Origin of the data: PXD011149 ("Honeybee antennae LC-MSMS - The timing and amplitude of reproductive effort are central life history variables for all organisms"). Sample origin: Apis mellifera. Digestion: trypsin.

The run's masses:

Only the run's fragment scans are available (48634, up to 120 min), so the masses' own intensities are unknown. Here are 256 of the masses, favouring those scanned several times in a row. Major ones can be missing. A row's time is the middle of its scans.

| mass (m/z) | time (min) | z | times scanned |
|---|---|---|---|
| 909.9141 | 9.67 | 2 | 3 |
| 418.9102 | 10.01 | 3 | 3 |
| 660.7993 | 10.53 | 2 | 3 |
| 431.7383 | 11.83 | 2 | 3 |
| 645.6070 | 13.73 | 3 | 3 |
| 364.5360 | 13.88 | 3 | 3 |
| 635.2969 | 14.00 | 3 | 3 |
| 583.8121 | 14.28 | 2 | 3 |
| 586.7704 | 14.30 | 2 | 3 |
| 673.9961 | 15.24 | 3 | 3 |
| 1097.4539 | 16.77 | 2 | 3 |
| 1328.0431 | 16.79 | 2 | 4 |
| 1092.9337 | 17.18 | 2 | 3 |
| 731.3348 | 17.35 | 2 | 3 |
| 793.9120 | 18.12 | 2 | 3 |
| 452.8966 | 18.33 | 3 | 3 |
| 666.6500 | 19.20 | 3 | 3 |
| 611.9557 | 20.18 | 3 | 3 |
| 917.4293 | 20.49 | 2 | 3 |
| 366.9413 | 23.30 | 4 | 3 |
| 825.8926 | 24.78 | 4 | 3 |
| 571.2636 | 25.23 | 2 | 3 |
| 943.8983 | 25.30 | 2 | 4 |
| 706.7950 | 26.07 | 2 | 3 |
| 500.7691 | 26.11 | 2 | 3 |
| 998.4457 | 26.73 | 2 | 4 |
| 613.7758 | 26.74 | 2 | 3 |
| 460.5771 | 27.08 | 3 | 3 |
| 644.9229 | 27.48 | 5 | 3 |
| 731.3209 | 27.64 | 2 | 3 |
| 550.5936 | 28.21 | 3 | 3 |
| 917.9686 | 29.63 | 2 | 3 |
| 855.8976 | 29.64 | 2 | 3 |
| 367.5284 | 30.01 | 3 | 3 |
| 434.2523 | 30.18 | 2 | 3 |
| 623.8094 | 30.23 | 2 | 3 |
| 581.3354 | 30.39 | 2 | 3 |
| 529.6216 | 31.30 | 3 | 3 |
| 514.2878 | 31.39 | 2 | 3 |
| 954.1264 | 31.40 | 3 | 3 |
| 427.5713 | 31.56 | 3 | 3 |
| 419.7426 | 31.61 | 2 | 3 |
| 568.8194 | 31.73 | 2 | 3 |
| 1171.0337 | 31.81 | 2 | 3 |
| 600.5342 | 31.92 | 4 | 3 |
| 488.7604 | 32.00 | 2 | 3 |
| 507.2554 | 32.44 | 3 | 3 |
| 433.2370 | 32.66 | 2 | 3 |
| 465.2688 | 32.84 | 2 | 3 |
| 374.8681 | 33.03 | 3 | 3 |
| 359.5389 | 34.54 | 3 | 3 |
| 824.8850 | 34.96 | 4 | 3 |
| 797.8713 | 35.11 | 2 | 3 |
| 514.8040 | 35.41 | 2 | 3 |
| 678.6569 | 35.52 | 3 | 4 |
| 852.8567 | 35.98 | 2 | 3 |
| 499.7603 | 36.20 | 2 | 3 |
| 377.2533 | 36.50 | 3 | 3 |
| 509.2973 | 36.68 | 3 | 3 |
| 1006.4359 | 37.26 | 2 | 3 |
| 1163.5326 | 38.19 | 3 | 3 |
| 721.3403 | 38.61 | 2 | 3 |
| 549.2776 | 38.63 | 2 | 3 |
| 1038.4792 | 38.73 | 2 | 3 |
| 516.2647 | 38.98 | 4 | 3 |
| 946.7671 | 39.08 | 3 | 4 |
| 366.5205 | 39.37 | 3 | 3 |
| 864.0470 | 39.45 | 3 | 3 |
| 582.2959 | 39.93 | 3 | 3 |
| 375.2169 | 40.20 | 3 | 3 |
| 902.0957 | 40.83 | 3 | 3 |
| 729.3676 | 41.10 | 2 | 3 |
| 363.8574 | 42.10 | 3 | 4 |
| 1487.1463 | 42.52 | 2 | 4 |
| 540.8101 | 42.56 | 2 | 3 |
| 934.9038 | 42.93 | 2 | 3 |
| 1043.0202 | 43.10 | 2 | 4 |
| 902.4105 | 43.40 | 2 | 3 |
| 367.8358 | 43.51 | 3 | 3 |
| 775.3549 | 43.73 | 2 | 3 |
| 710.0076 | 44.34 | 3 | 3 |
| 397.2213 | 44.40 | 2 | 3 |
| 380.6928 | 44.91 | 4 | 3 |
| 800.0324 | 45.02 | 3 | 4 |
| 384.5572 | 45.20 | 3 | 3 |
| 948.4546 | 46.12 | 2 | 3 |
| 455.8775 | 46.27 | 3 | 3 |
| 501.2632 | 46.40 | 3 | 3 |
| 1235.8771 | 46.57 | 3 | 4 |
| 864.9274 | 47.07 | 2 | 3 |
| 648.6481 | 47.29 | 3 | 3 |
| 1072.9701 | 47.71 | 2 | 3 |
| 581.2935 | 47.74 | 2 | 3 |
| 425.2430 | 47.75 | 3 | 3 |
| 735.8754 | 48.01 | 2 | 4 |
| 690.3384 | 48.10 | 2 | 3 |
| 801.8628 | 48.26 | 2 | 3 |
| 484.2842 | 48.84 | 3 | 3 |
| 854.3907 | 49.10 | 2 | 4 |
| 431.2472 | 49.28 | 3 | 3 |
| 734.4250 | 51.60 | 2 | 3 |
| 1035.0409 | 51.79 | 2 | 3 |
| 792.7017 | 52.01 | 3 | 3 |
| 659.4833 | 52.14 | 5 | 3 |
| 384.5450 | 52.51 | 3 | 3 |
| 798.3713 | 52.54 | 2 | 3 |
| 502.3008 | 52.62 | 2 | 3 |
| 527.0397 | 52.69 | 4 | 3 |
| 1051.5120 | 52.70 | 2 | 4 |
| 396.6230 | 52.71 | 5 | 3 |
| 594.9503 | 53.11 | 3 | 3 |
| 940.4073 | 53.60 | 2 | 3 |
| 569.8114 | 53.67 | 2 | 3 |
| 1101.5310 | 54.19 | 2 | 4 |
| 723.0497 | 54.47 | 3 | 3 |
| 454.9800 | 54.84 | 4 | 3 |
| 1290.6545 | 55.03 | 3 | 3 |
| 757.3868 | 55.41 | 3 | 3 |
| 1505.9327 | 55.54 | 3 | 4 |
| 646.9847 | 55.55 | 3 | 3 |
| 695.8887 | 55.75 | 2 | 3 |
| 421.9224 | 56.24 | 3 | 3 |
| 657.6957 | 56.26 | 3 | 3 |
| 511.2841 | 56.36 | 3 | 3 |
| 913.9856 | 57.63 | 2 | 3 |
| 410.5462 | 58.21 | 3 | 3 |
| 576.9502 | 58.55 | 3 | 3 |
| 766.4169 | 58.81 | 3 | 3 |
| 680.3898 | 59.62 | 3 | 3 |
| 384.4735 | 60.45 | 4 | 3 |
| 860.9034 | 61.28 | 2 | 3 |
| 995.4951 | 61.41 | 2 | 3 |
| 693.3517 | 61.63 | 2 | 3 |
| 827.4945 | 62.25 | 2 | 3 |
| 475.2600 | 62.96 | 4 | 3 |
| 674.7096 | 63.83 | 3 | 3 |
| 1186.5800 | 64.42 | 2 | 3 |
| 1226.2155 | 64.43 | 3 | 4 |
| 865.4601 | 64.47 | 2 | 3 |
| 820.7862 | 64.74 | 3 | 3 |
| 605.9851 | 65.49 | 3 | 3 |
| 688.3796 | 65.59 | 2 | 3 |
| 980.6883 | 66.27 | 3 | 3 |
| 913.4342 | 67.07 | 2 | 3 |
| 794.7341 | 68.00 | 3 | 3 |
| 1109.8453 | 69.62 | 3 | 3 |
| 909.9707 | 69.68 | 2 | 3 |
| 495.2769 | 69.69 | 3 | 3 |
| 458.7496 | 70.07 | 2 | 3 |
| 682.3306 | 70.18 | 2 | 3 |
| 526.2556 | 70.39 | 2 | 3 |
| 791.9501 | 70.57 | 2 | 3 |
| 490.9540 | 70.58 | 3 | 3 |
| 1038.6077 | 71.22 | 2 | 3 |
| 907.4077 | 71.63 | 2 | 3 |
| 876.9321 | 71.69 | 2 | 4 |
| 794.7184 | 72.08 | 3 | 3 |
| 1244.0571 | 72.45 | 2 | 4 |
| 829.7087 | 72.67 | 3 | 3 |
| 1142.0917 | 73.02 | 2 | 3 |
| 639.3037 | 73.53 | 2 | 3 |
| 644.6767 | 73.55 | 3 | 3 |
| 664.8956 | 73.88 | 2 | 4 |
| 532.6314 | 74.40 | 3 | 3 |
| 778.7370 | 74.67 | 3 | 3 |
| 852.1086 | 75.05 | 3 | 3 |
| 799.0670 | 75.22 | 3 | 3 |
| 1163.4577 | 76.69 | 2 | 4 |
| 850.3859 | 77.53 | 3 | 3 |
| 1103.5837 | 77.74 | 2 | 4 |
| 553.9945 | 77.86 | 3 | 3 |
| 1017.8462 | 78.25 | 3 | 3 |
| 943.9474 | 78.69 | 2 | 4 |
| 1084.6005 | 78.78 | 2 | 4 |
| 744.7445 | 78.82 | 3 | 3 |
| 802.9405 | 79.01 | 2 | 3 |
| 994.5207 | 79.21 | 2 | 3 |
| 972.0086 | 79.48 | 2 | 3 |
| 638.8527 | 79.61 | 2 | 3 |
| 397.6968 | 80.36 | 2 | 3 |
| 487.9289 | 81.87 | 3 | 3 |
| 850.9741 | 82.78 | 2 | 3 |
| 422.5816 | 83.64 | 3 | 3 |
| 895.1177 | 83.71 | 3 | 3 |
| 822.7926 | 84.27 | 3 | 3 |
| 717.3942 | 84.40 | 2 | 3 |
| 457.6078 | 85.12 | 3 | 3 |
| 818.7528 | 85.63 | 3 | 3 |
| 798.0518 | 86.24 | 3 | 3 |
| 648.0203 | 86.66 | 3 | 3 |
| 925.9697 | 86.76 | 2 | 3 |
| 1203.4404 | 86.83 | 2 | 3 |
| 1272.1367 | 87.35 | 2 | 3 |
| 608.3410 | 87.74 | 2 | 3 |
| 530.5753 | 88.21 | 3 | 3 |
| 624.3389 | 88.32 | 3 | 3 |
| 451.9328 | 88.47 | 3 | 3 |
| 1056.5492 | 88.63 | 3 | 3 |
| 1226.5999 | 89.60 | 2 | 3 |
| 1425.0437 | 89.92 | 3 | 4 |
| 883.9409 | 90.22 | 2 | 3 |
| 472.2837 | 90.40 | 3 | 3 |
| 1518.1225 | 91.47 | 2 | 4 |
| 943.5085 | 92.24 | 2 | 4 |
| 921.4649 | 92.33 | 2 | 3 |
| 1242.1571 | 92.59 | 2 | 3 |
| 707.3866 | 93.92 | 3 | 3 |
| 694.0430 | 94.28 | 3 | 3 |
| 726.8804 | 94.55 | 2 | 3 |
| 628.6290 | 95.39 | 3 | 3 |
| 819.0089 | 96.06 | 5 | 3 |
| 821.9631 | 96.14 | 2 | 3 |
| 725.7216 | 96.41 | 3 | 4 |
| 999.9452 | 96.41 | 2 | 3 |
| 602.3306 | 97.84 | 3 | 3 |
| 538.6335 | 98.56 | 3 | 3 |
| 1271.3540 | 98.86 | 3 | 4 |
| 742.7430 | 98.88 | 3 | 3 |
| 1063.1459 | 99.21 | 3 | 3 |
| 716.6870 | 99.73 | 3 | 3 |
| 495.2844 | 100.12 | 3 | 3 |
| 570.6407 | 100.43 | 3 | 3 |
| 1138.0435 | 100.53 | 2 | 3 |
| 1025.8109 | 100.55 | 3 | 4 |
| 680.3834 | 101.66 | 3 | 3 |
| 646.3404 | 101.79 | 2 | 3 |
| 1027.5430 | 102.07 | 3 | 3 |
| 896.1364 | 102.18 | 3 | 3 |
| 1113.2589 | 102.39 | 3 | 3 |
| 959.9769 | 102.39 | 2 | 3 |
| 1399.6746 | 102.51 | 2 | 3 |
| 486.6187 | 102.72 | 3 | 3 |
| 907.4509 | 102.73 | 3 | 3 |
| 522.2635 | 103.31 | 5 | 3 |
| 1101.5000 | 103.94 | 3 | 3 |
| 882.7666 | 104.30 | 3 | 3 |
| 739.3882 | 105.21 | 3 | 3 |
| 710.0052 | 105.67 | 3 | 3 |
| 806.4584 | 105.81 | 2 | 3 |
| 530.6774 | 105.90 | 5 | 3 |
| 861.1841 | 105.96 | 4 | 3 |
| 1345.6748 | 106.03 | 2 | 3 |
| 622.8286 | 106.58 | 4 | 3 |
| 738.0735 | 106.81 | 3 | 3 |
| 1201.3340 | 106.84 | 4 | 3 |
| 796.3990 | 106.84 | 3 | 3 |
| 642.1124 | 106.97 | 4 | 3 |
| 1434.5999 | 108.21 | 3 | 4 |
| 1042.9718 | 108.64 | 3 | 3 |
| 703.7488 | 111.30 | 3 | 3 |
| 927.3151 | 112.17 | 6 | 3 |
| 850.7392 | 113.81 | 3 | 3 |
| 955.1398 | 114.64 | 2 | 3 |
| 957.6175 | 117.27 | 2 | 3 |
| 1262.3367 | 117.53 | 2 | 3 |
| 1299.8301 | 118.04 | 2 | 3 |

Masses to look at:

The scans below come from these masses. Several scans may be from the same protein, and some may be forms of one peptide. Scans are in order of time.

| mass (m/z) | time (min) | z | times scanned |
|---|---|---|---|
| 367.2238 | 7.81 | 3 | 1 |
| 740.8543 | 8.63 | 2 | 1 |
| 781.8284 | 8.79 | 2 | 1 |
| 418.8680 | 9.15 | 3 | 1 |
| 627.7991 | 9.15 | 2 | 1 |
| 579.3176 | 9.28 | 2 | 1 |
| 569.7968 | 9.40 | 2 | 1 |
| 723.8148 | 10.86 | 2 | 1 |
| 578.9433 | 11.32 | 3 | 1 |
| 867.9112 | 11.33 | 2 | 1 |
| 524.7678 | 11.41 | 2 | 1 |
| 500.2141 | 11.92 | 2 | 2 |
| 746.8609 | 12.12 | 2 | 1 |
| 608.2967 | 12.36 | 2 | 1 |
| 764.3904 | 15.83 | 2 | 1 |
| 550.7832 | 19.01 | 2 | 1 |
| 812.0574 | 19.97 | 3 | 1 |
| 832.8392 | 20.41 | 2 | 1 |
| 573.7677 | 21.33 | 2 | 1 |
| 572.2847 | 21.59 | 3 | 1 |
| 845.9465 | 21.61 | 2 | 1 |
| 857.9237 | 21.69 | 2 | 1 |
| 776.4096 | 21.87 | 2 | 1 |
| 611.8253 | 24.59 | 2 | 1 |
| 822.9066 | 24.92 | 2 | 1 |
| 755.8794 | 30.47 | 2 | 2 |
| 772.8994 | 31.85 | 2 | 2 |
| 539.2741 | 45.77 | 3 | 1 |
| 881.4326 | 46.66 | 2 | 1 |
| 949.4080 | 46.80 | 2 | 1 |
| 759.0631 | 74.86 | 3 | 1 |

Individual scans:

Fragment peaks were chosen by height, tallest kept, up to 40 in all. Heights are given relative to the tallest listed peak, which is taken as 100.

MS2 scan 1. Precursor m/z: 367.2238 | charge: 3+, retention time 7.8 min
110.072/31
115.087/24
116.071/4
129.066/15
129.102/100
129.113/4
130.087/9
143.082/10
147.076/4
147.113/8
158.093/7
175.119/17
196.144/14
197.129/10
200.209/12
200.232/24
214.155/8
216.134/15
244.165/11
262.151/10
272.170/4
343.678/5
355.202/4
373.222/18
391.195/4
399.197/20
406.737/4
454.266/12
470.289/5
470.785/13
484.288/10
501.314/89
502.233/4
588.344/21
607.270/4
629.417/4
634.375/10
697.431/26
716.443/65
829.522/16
Best match: AAQISKPTRK - secure, 99%
What each peak is: 147.113 is y1, 501.314 is y4, 629.417 is y5, 716.443 is y6, 829.522 is y7, 143.082 is b2, 129.102 is y1-H2O, 130.087 is y1-NH3, 484.288 is y4-NH3, 470.289 is y8-H2O++, 470.785 is y8-NH3++, 115.087 is a2, 129.113 is R immonium

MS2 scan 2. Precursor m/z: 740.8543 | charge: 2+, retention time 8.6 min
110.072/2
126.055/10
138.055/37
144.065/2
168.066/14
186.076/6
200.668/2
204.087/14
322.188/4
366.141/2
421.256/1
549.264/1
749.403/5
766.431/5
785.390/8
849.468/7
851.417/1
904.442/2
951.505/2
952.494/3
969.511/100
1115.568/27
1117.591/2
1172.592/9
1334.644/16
Best match: M(+15.99)SQTITESTTTHK - uncertain, 60%
What each peak is: 904.442 is y8, 785.390 is y7-H2O, 110.072 is H immonium

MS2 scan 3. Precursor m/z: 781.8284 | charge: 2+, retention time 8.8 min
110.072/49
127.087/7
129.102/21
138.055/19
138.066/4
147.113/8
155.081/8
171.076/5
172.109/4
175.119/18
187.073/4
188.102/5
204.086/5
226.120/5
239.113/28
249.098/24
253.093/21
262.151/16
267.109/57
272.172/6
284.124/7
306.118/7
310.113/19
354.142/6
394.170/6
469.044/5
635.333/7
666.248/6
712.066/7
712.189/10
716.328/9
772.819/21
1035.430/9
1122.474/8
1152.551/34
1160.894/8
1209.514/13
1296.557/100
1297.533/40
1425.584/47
Best match: HESSSSMTSHTESR - secure, 99%
What each peak is: 175.119 is y1, 262.151 is y2, 716.328 is y6, 1122.474 is y10, 1209.514 is y11, 1296.557 is y12, 1425.584 is y13, 267.109 is b2, 354.142 is b3, 249.098 is b2-H2O, 239.113 is a2, 772.819 is precursor-H2O++, 110.072 is H immonium

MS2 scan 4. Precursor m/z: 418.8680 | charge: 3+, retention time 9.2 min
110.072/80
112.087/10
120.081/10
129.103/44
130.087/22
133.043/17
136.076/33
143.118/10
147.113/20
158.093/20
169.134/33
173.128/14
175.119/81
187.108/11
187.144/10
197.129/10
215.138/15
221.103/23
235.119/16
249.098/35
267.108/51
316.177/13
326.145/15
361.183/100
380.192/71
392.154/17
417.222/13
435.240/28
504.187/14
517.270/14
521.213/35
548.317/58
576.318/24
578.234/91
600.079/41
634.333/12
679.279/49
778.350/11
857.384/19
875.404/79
Best match: LEHPVTGC(+57.02)GER - secure, 99%
What each peak is: 175.119 is y1, 361.183 is y3, 521.213 is y4, 578.234 is y5, 679.279 is y6, 778.350 is y7, 875.404 is y8, 380.192 is b3, 576.318 is b5, 158.093 is y1-NH3, 504.187 is y4-NH3, 215.138 is a2, 548.317 is a5, 169.134 is int(PV-CO), 197.129 is int(PV), 235.119 is int(HP), 249.098 is int(EH-H2O), 267.108 is int(EH), 110.072 is H immonium, 112.087 is R-NH3 immonium, 133.043 is C(cam) immonium

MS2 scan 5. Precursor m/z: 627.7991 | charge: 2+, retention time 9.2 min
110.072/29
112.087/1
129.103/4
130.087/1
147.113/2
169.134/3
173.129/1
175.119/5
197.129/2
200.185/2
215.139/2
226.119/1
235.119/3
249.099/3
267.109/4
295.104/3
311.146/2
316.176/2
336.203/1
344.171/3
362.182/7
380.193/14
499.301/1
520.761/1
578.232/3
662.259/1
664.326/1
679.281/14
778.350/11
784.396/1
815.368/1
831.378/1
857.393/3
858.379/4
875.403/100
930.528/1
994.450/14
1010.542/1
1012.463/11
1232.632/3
The same neutral mass as scan 4, in a different charge state and at about the same time. Recurring here: scan 4's b3, y1, y5, y6, y7 and y8.
Best match: LEHPVTGC(+57.02)GER - secure, 99%
What each peak is: 175.119 is y1, 578.232 is y5, 679.281 is y6, 778.350 is y7, 875.403 is y8, 1012.463 is y9, 380.193 is b3, 662.259 is y6-NH3, 857.393 is y8-H2O, 858.379 is y8-NH3, 994.450 is y9-H2O, 362.182 is b3-H2O, 215.139 is a2, 169.134 is int(PV-CO), 197.129 is int(PV), 235.119 is int(HP), 249.099 is int(EH-H2O), 267.109 is int(EH), 110.072 is H immonium, 112.087 is R-NH3 immonium

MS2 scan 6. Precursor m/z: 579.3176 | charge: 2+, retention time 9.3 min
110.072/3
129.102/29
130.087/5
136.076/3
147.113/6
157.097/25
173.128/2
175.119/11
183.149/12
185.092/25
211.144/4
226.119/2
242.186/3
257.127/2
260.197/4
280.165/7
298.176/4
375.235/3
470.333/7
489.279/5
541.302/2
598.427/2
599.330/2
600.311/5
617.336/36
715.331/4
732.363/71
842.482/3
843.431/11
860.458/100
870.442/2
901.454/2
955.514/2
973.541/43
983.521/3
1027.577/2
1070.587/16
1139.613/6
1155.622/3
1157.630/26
Best match: SPIKDQNSIR - secure, 99%
What each peak is: 175.119 is y1, 375.235 is y3, 489.279 is y4, 617.336 is y5, 732.363 is y6, 860.458 is y7, 973.541 is y8, 1070.587 is y9, 185.092 is b2, 298.176 is b3, 541.302 is b5, 983.521 is b9, 599.330 is y5-H2O, 600.311 is y5-NH3, 715.331 is y6-NH3, 843.431 is y7-NH3, 280.165 is b3-H2O, 157.097 is a2, 955.514 is a9, 1157.630 is precursor, 183.149 is int(PI-CO), 211.144 is int(PI), 242.186 is int(IK)

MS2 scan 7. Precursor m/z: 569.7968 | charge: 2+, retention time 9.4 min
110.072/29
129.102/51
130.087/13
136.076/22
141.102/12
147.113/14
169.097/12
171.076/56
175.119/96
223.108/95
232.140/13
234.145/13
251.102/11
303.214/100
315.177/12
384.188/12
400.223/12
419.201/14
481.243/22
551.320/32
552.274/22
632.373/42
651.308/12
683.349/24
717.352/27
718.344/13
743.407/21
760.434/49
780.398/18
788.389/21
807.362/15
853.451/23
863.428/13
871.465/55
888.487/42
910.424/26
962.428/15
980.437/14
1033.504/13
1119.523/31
Best match: SYQQTIDKR - secure, 99%
What each peak is: 175.119 is y1, 303.214 is y2, 632.373 is y5, 760.434 is y6, 888.487 is y7, 251.102 is b2, 743.407 is y6-NH3, 871.465 is y7-NH3, 223.108 is a2, 136.076 is Y immonium

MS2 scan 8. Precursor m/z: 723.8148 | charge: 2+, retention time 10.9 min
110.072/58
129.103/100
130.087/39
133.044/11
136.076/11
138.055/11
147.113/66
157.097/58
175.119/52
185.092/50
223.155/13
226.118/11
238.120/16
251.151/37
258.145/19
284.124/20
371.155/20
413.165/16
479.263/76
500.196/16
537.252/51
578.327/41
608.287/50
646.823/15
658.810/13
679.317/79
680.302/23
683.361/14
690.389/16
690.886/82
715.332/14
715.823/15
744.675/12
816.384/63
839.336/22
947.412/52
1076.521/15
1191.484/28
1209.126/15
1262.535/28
Best match: SPADEMHAASSSEK - secure, 99%
What each peak is: 147.113 is y1, 537.252 is y5, 608.287 is y6, 679.317 is y7, 816.384 is y8, 947.412 is y9, 1191.484 is y11, 1262.535 is y12, 680.302 is y13++, 185.092 is b2, 371.155 is b4, 500.196 is b5, 839.336 is b8, 129.103 is y1-H2O, 130.087 is y1-NH3, 258.145 is y2-H2O, 238.120 is b3-H2O, 157.097 is a2, 284.124 is int(PAD), 413.165 is int(PADE), 110.072 is H immonium

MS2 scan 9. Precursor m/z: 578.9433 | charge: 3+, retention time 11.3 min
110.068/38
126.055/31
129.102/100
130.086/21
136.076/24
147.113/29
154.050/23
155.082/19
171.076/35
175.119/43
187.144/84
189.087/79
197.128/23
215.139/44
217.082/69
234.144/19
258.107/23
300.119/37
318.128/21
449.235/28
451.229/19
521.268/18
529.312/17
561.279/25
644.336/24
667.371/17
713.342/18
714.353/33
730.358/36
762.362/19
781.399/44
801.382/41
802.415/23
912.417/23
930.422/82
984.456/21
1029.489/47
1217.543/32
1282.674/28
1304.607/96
Best match: SETISSTVESHQSQSK - secure, 99%
What each peak is: 147.113 is y1, 234.144 is y2, 449.235 is y4, 714.353 is y6, 801.382 is y7, 930.422 is y8, 1029.489 is y9, 1304.607 is y12, 217.082 is b2, 318.128 is b3, 129.102 is y1-H2O, 130.086 is y1-NH3, 912.417 is y8-H2O, 300.119 is b3-H2O, 189.087 is a2, 187.144 is int(TI-CO), 197.128 is int(TI-H2O), 215.139 is int(TI)

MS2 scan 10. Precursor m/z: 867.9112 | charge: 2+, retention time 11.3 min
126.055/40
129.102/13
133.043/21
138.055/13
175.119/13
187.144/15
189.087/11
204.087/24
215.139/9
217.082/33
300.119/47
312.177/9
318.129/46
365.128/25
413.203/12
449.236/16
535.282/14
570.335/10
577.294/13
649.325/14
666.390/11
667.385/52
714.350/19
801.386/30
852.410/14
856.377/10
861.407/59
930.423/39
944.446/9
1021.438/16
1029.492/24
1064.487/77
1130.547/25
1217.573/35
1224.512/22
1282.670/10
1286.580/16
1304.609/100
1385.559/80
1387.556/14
Same neutral mass as scan 9, in a different charge state and at about the same time. Recurring here: scan 9's b2, b3, y4, y6, y7, y8, y9 and y12.
Best match: SETISSTVESHQSQSK - secure, 99%
What each peak is: 449.236 is y4, 577.294 is y5, 714.350 is y6, 801.386 is y7, 930.423 is y8, 1029.492 is y9, 1130.547 is y10, 1217.573 is y11, 1304.609 is y12, 217.082 is b2, 318.129 is b3, 1286.580 is b12, 129.102 is y1-H2O, 300.119 is b3-H2O, 413.203 is b4-H2O, 189.087 is a2, 187.144 is int(TI-CO), 215.139 is int(TI)

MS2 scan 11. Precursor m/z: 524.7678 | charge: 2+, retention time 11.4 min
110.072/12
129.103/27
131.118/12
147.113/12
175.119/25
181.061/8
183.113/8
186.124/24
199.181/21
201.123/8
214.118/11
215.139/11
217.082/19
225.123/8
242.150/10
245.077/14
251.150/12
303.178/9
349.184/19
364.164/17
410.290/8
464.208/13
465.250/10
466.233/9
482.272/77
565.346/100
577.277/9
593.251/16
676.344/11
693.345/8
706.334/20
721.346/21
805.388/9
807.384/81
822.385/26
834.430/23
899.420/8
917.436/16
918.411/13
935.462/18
Best match: IQTLEDSSR - secure, 99%
What each peak is: 175.119 is y1, 349.184 is y3, 464.208 is y4, 593.251 is y5, 706.334 is y6, 807.384 is y7, 242.150 is b2, 917.436 is y8-H2O, 918.411 is y8-NH3, 225.123 is b2-NH3

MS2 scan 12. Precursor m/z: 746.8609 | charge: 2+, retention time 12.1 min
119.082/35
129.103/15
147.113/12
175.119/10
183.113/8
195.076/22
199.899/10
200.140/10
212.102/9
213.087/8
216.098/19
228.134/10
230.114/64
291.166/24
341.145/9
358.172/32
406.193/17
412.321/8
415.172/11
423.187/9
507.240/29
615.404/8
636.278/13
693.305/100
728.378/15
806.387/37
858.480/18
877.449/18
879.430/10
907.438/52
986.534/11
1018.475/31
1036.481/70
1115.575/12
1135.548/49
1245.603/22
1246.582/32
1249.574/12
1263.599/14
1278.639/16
Best match: TQQVETIGETDSGK - secure, 99%
What each peak is: 147.113 is y1, 291.166 is y3, 406.193 is y4, 507.240 is y5, 636.278 is y6, 693.305 is y7, 806.387 is y8, 907.438 is y9, 1036.481 is y10, 1135.548 is y11, 1263.599 is y12, 230.114 is b2, 358.172 is b3, 129.103 is y1-H2O, 1018.475 is y10-H2O, 1245.603 is y12-H2O, 1246.582 is y12-NH3, 212.102 is b2-H2O, 213.087 is b2-NH3, 341.145 is b3-NH3, 200.140 is int(QV-CO), 228.134 is int(QV)

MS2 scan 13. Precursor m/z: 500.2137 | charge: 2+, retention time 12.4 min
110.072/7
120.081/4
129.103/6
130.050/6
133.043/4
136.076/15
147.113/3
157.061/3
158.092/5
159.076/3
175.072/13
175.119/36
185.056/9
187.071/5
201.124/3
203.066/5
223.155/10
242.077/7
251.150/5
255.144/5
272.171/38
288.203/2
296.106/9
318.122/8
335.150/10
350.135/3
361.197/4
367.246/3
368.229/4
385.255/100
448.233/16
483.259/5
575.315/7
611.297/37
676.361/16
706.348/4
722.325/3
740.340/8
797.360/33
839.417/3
Best match: DSGEYIC(+57.02)R - uncertain, 50%; alternatively DSGEYLC(+57.02)R - uncertain, 50%
Leucine and isoleucine cannot be told apart here.
What each peak is, assuming the first: 175.119 is y1, 335.150 is y2, 448.233 is y3, 611.297 is y4, 740.340 is y5, 797.360 is y6, 203.066 is b2, 158.092 is y1-NH3, 318.122 is y2-NH3, 722.325 is y5-H2O, 185.056 is b2-H2O, 242.077 is b3-H2O, 175.072 is a2, 159.076 is int(GE-CO), 187.071 is int(GE), 350.135 is int(GEY), 133.043 is C(cam) immonium, 136.076 is Y immonium

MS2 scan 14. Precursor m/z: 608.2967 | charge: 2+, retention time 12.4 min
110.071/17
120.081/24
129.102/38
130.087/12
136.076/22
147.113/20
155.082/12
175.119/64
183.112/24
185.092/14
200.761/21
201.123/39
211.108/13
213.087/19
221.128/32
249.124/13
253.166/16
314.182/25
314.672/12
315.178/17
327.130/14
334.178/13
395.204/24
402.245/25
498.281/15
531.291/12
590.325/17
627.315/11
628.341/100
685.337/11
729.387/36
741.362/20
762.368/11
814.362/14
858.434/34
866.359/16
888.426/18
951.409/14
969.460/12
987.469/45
Best match: EVEETPEGGIR - secure, 99%
What each peak is: 175.119 is y1, 402.245 is y4, 531.291 is y5, 628.341 is y6, 314.672 is y6++, 729.387 is y7, 858.434 is y8, 987.469 is y9, 814.362 is b7, 969.460 is y9-H2O, 211.108 is b2-H2O, 201.123 is a2

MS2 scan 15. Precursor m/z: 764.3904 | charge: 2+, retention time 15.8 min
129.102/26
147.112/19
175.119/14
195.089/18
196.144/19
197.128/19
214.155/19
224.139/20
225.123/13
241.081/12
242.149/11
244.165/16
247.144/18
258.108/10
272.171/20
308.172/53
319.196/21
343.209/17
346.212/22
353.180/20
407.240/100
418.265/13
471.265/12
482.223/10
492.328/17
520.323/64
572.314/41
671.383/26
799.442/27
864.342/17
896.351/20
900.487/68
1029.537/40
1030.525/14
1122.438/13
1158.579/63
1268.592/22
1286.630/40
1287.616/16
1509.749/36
Best match: QLQEETQVTQAPR - secure, 99%
What each peak is: 175.119 is y1, 272.171 is y2, 343.209 is y3, 471.265 is y4, 572.314 is y5, 671.383 is y6, 799.442 is y7, 900.487 is y8, 1029.537 is y9, 1158.579 is y10, 1286.630 is y11, 242.149 is b2, 224.139 is b2-H2O, 225.123 is b2-NH3, 353.180 is b3-NH3, 482.223 is b4-NH3, 214.155 is a2, 258.108 is int(QE)

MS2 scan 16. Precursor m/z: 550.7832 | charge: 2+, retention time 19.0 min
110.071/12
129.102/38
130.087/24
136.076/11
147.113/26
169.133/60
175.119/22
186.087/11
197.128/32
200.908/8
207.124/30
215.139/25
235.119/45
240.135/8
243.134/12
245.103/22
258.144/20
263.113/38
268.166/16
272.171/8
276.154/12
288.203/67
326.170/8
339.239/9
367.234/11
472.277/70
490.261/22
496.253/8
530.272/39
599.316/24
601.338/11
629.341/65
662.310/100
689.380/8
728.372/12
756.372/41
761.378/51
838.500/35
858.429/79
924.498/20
Best match: LEPVGDSDLR - secure, 99%
What each peak is: 175.119 is y1, 288.203 is y2, 490.261 is y4, 662.310 is y6, 761.378 is y7, 858.429 is y8, 243.134 is b2, 215.139 is a2, 326.170 is int(EPV)

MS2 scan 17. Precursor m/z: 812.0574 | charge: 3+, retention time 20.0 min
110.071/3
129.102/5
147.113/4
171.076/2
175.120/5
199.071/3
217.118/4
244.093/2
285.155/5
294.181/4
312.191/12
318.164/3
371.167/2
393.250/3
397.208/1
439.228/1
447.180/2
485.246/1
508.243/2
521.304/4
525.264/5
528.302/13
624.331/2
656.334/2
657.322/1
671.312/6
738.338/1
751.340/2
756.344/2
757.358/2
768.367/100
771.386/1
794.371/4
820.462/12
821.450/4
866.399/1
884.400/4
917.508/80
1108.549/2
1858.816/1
Best match: TTVHSTEQSSSENGAPPVVQSYK via the M+1 peak - probable, 90%
What each peak is: 147.113 is y1, 397.208 is y3, 525.264 is y4, 624.331 is y5, 820.462 is y7, 917.508 is y8, 439.228 is b4, 756.344 is b7, 884.400 is b8, 129.102 is y1-H2O, 508.243 is b5-H2O, 738.338 is b7-H2O, 866.399 is b8-H2O, 294.181 is int(PPV), 393.250 is int(PPVV), 521.304 is int(PPVVQ), 110.071 is H immonium

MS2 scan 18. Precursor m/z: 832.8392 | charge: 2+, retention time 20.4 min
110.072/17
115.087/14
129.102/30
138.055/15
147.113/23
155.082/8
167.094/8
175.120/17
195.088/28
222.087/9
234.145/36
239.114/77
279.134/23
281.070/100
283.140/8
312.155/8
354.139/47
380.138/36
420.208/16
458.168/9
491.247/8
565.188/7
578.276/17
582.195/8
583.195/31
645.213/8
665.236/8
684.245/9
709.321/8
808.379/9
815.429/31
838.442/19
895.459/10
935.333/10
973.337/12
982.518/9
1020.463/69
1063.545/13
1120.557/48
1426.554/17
Best match: THDMC(+57.02)PDVMSAGESK - secure, 99%
What each peak is: 147.113 is y1, 234.145 is y2, 420.208 is y4, 491.247 is y5, 578.276 is y6, 709.321 is y7, 808.379 is y8, 1020.463 is y10, 1426.554 is y13, 239.114 is b2, 354.139 is b3, 645.213 is b5, 129.102 is y1-H2O, 312.155 is int(PDV), 110.072 is H immonium

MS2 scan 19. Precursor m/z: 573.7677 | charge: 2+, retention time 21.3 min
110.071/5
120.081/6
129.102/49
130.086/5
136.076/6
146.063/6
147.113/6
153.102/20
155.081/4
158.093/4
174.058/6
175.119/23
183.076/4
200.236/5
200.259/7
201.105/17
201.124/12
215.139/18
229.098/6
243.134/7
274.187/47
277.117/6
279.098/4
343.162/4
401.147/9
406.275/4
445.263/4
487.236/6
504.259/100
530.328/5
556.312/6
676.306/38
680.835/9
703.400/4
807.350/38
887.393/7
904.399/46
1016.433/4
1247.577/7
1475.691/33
Best match: LEPMGDPTMR - secure, 99%
What each peak is: 175.119 is y1, 504.259 is y4, 676.306 is y6, 807.350 is y7, 904.399 is y8, 243.134 is b2, 158.093 is y1-NH3, 487.236 is y4-NH3, 215.139 is a2, 401.147 is int(PMGD)

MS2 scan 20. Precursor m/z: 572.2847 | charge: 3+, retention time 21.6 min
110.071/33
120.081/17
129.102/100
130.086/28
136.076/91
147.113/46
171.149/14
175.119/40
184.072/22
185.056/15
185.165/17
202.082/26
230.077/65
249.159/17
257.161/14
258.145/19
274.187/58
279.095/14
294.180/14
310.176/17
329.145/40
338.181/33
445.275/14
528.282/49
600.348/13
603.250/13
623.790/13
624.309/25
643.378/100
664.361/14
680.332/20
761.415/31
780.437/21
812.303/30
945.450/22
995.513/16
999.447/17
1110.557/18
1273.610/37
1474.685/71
Best match: NDVIYDSQHPTGLQK - secure, 99%
What each peak is: 147.113 is y1, 445.275 is y4, 643.378 is y6, 780.437 is y7, 1110.557 is y10, 1273.610 is y11, 230.077 is b2, 329.145 is b3, 129.102 is y1-H2O, 130.086 is y1-NH3, 257.161 is y2-H2O, 258.145 is y2-NH3, 202.082 is a2, 279.095 is int(YD), 110.071 is H immonium, 136.076 is Y immonium

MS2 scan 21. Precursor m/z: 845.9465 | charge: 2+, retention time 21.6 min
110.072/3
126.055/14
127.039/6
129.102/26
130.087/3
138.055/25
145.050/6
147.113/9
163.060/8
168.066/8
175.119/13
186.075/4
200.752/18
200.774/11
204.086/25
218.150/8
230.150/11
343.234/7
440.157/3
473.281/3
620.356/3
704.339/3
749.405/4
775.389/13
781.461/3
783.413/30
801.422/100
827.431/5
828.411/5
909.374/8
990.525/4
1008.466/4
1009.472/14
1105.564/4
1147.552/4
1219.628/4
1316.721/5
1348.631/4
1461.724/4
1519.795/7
Best match: TKIENENIETSTIAK - probable, 90%
What each peak is: 147.113 is y1, 218.150 is y2, 620.356 is y6, 749.405 is y7, 1105.564 is y10, 1219.628 is y11, 1461.724 is y13, 230.150 is b2, 343.234 is b3, 129.102 is y1-H2O, 130.087 is y1-NH3

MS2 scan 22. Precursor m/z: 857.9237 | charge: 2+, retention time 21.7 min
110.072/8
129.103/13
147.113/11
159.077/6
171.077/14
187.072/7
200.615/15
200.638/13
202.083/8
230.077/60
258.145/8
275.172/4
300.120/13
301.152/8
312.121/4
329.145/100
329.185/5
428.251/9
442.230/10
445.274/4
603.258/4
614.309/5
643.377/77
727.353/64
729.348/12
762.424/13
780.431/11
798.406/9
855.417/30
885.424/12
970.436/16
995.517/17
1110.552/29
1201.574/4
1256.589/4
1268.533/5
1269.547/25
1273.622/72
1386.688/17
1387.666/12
Same neutral mass as scan 20, in a different charge state and at about the same time. The peaks in common include scan 20's b2, b3, y1, y4, y6, y7, y10 and y11.
Best match: NDVIYDSQHPTGLQK - secure, 99%
What each peak is: 147.113 is y1, 275.172 is y2, 445.274 is y4, 643.377 is y6, 780.431 is y7, 995.517 is y9, 1110.552 is y10, 1273.622 is y11, 1386.688 is y12, 230.077 is b2, 329.145 is b3, 442.230 is b4, 129.103 is y1-H2O, 258.145 is y2-NH3, 428.251 is y4-NH3, 762.424 is y7-H2O, 1256.589 is y11-NH3, 312.121 is b3-NH3, 202.083 is a2, 301.152 is a3, 159.077 is int(TG), 110.072 is H immonium

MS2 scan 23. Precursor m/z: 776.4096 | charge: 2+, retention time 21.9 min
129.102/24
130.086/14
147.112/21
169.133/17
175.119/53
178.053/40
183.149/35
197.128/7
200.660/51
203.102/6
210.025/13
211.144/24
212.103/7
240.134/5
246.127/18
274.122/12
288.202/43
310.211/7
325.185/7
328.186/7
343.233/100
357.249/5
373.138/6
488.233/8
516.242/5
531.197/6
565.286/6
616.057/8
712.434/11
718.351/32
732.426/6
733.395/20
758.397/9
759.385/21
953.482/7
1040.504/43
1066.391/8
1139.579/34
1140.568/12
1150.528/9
Best match: TTPIVSSTSISETTK - probable, 90%
What each peak is: 147.112 is y1, 565.286 is y5, 953.482 is y9, 1040.504 is y10, 1139.579 is y11, 203.102 is b2, 129.102 is y1-H2O, 130.086 is y1-NH3

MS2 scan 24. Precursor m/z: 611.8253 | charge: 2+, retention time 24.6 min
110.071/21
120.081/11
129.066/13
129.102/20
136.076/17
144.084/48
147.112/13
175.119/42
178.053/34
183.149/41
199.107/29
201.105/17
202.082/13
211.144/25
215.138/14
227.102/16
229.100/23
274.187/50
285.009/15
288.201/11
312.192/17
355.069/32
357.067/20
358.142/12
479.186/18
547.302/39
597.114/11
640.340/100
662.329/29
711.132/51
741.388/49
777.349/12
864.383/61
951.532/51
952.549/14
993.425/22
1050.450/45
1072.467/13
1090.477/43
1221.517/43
Best match: DGVPITPGPDVR - probable, 90%
What each peak is: 175.119 is y1, 274.187 is y2, 640.340 is y6, 741.388 is y7, 951.532 is y9, 312.192 is int(PIT)

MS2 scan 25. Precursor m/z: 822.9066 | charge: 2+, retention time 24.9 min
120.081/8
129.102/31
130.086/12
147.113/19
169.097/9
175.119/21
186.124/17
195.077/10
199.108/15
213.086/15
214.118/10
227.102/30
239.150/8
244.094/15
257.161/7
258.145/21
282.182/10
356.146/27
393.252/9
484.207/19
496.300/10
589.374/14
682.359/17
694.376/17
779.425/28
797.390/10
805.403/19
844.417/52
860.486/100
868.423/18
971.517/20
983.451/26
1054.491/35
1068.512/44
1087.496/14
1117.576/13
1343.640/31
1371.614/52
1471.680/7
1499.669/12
Best match: ETAPEEQPSSPVFVK - probable, 85%
What each peak is: 147.113 is y1, 393.252 is y3, 589.374 is y5, 860.486 is y8, 1117.576 is y10, 129.102 is y1-H2O, 130.086 is y1-NH3, 971.517 is y9-NH3, 213.086 is b2-H2O, 356.146 is int(PEE), 484.207 is int(PEEQ), 120.081 is F immonium

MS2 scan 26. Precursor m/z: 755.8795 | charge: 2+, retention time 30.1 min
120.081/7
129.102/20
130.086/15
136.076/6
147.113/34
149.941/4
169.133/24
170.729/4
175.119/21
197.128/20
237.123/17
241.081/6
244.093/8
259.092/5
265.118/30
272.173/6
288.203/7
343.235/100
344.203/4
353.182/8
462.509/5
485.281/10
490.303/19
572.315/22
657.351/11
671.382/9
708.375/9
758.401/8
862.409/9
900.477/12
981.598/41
Compared with scan 15, the neutral mass is about 17.02 Da lighter. The peaks in common include scan 15's y1, y2, y5, y6 and y8.
Best match: (-17.03)-QLQEETQVTQAPR - secure, 99%
What each peak is: 175.119 is y1, 272.173 is y2, 572.315 is y5, 671.382 is y6, 900.477 is y8, 353.182 is b3, 197.128 is a2

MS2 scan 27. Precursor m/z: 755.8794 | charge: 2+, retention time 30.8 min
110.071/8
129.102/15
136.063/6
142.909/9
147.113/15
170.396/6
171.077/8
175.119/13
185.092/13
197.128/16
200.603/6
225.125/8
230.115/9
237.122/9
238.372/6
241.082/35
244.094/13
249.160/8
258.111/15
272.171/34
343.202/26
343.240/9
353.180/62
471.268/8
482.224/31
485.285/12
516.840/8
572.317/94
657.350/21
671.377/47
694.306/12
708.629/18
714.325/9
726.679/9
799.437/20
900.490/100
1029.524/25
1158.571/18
Same precursor as scan 26. Recurring here: that scan's b3, y1, y2, y5, y6 and y8.
Best match: (-17.03)-QLQEETQVTQAPR - secure, 99%
What each peak is: 175.119 is y1, 272.171 is y2, 471.268 is y4, 572.317 is y5, 671.377 is y6, 799.437 is y7, 900.490 is y8, 1029.524 is y9, 1158.571 is y10, 225.125 is b2, 353.180 is b3, 482.224 is b4, 694.306 is b6-H2O, 197.128 is a2, 230.115 is int(TQ)

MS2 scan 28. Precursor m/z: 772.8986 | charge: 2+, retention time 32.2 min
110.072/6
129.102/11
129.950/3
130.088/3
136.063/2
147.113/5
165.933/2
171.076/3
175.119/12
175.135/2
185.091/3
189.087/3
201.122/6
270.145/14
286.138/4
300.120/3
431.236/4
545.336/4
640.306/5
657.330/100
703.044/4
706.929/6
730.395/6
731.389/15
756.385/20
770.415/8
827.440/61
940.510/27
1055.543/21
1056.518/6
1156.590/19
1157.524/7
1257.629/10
Best match: TSVTTDLGIPEQQR - secure, 99%
What each peak is: 175.119 is y1, 431.236 is y3, 657.330 is y5, 770.415 is y6, 827.440 is y7, 940.510 is y8, 1055.543 is y9, 1156.590 is y10, 1257.629 is y11, 189.087 is b2, 640.306 is y5-NH3, 171.076 is b2-H2O, 270.145 is b3-H2O, 201.122 is int(VT), 286.138 is int(DLG)

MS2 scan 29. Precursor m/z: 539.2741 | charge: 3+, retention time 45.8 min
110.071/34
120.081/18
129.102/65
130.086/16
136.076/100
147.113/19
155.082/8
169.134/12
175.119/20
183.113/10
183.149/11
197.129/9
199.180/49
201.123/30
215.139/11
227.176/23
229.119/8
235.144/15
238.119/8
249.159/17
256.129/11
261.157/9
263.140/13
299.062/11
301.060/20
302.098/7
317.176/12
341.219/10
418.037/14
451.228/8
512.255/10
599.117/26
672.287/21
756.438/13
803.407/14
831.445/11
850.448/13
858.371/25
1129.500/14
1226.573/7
Best match: IIYPGTLWC(+57.02)GHGNK - secure, 99%
What each peak is: 147.113 is y1, 261.157 is y2, 512.255 is y5, 672.287 is y6, 858.371 is y7, 1129.500 is y10, 1226.573 is y11, 227.176 is b2, 129.102 is y1-H2O, 130.086 is y1-NH3, 199.180 is a2, 155.082 is int(PG), 197.129 is int(TL-H2O), 215.139 is int(TL), 238.119 is int(PGT-H2O), 256.129 is int(PGT), 110.071 is H immonium, 136.076 is Y immonium

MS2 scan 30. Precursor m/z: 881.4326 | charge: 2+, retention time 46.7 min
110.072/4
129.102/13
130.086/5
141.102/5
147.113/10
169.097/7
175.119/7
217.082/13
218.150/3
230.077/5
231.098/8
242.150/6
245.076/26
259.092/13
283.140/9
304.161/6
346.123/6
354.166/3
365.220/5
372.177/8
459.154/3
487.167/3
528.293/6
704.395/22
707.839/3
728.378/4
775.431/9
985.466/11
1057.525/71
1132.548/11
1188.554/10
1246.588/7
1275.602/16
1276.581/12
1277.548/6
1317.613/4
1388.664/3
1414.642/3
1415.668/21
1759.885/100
Best match: EELLSMPEEQQSAIR via the M+2 peak - probable, 90%
What each peak is: 175.119 is y1, 1057.525 is y9, 1188.554 is y10, 1275.602 is y11, 1388.664 is y12, 259.092 is b2, 372.177 is b3, 354.166 is b3-H2O, 231.098 is a2

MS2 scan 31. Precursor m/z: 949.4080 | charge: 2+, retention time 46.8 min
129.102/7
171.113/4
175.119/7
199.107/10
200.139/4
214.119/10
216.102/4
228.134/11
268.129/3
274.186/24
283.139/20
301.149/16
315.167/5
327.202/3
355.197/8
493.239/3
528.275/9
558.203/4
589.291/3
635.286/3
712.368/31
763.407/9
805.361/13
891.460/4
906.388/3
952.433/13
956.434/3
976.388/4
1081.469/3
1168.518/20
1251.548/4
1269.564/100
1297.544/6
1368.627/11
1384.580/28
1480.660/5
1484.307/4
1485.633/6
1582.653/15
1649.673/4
Best match: WEPTSESEFSEAEDVR - secure, 99%
What each peak is: 175.119 is y1, 274.186 is y2, 589.291 is y5, 805.361 is y7, 952.433 is y8, 1081.469 is y9, 1168.518 is y10, 1297.544 is y11, 1384.580 is y12, 1485.633 is y13
Apparently also in the isolation window: VNSVQVPTDDEPYASFK (2+, m/z 948.45): 214.119 is b2, 301.149 is b3, 528.275 is b5, 712.368 is y6, 956.434 is y8, 1269.564 is y11, 1368.627 is y12

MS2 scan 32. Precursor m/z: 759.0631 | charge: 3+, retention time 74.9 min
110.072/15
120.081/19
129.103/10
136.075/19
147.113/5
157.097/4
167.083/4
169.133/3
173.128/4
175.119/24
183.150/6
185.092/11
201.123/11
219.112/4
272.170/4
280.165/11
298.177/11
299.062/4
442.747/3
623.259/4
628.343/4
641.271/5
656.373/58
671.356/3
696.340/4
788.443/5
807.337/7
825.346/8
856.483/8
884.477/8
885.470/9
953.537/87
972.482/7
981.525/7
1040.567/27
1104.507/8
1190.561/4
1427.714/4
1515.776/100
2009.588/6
Best match: WDHTTPSPLSLSPSLPSLSPR - probable, 90%
What each peak is: 175.119 is y1, 272.170 is y2, 280.165 is y5++, 656.373 is y6, 856.483 is y8, 953.537 is y9, 1040.567 is y10, 641.271 is b5, 825.346 is b7, 623.259 is b5-H2O, 807.337 is b7-H2O, 1104.507 is b10-H2O, 157.097 is int(PS-CO), 167.083 is int(PS-H2O), 173.128 is int(LS-CO), 185.092 is int(PS), 201.123 is int(LS), 298.177 is int(SPL), 110.072 is H immonium

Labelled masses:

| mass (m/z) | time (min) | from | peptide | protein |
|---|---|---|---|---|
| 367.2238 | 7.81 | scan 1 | AAQISKPTRK | Titin (A0A7M7ML53) |
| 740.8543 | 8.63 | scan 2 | M(+15.99)SQTITESTTTHK (uncertain) | Titin (A0A7M7ML53), if the peptide is right |
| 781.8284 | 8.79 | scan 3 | HESSSSMTSHTESR | Titin (A0A7M7ML53) |
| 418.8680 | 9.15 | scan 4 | LEHPVTGC(+57.02)GER | Phospholipase A2 (P00630) |
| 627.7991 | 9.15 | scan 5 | LEHPVTGC(+57.02)GER | Phospholipase A2 (P00630) |
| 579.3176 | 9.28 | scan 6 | SPIKDQNSIR | Titin (A0A7M7ML53) |
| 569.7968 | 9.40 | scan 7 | SYQQTIDKR | Titin (A0A7M7ML53) |
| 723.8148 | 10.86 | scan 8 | SPADEMHAASSSEK | Titin (A0A7M7ML53) |
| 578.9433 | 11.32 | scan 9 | SETISSTVESHQSQSK | Titin (A0A7M7ML53) |
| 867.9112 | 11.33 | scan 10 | SETISSTVESHQSQSK | Titin (A0A7M7ML53) |
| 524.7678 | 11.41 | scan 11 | IQTLEDSSR | Titin (A0A7M7ML53) |
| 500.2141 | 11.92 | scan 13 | DSGEYIC(+57.02)R (I or L uncertain) | Titin (A0A7M7ML53) |
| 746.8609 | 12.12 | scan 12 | TQQVETIGETDSGK | Titin (A0A7M7ML53) |
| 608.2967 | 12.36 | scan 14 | EVEETPEGGIR | Titin (A0A7M7ML53) |
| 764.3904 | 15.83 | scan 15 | QLQEETQVTQAPR | Titin (A0A7M7ML53) |
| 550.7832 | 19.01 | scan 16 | LEPVGDSDLR | Titin (A0A7M7ML53) |
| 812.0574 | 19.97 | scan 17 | TTVHSTEQSSSENGAPPVVQSYK via the M+1 peak | Titin (A0A7M7ML53) |
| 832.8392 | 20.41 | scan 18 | THDMC(+57.02)PDVMSAGESK | Phospholipase A2 (P00630) |
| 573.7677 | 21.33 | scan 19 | LEPMGDPTMR | Titin (A0A7M7ML53) |
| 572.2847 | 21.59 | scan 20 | NDVIYDSQHPTGLQK | Titin (A0A7M7ML53) |
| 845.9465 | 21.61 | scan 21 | TKIENENIETSTIAK | Titin (A0A7M7ML53) |
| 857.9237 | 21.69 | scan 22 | NDVIYDSQHPTGLQK | Titin (A0A7M7ML53) |
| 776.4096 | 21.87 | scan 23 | TTPIVSSTSISETTK | Titin (A0A7M7ML53) |
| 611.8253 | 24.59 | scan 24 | DGVPITPGPDVR | Titin (A0A7M7ML53) |
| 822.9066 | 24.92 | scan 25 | ETAPEEQPSSPVFVK | Titin (A0A7M7ML53) |
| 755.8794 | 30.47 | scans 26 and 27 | (-17.03)-QLQEETQVTQAPR | Titin (A0A7M7ML53) |
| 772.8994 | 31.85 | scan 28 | TSVTTDLGIPEQQR | Titin (A0A7M7ML53) |
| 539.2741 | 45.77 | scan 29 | IIYPGTLWC(+57.02)GHGNK | Phospholipase A2 (P00630) |
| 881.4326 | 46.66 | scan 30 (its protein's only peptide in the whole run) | EELLSMPEEQQSAIR via the M+2 peak | Vesicle transport protein SEC20 isoform X1 (A0A7M7H4P9) (rests on one peptide) |
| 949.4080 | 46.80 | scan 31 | WEPTSESEFSEAEDVR | Titin (A0A7M7ML53) |
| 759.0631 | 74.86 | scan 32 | WDHTTPSPLSLSPSLPSLSPR | Titin (A0A7M7ML53) |

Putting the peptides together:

- Scans 1, 3, 6, 7, 8, 9, 10, 11, 12, 13, 14, 15, 16, 17, 19, 20, 21, 22, 23, 24, 25, 26, 27, 28, 31 and 32: 22 peptides of Titin (LOC551259, A0A7M7ML53). These scans cover residues 2510-2524, 3071-3084, 3144-3166, 3203-3212, 3456-3470, 3485-3500, 3551-3565, 3914-3924, 4337-4350, 4898-4913, 4942-4962, 5379-5387, 5553-5566, 5705-5716, 5884-5891, 6045-6058, 6092-6101, 6112-6121, 6184-6207, 6211-6223 and 6380-6389 of its 25204 residues. Scan 2 may belong here too.
- Scans 4, 5, 18 and 29: 3 peptides of Phospholipase A2 (P00630). These scans cover residues 34-47, 66-80 and 131-141 of its 167 residues.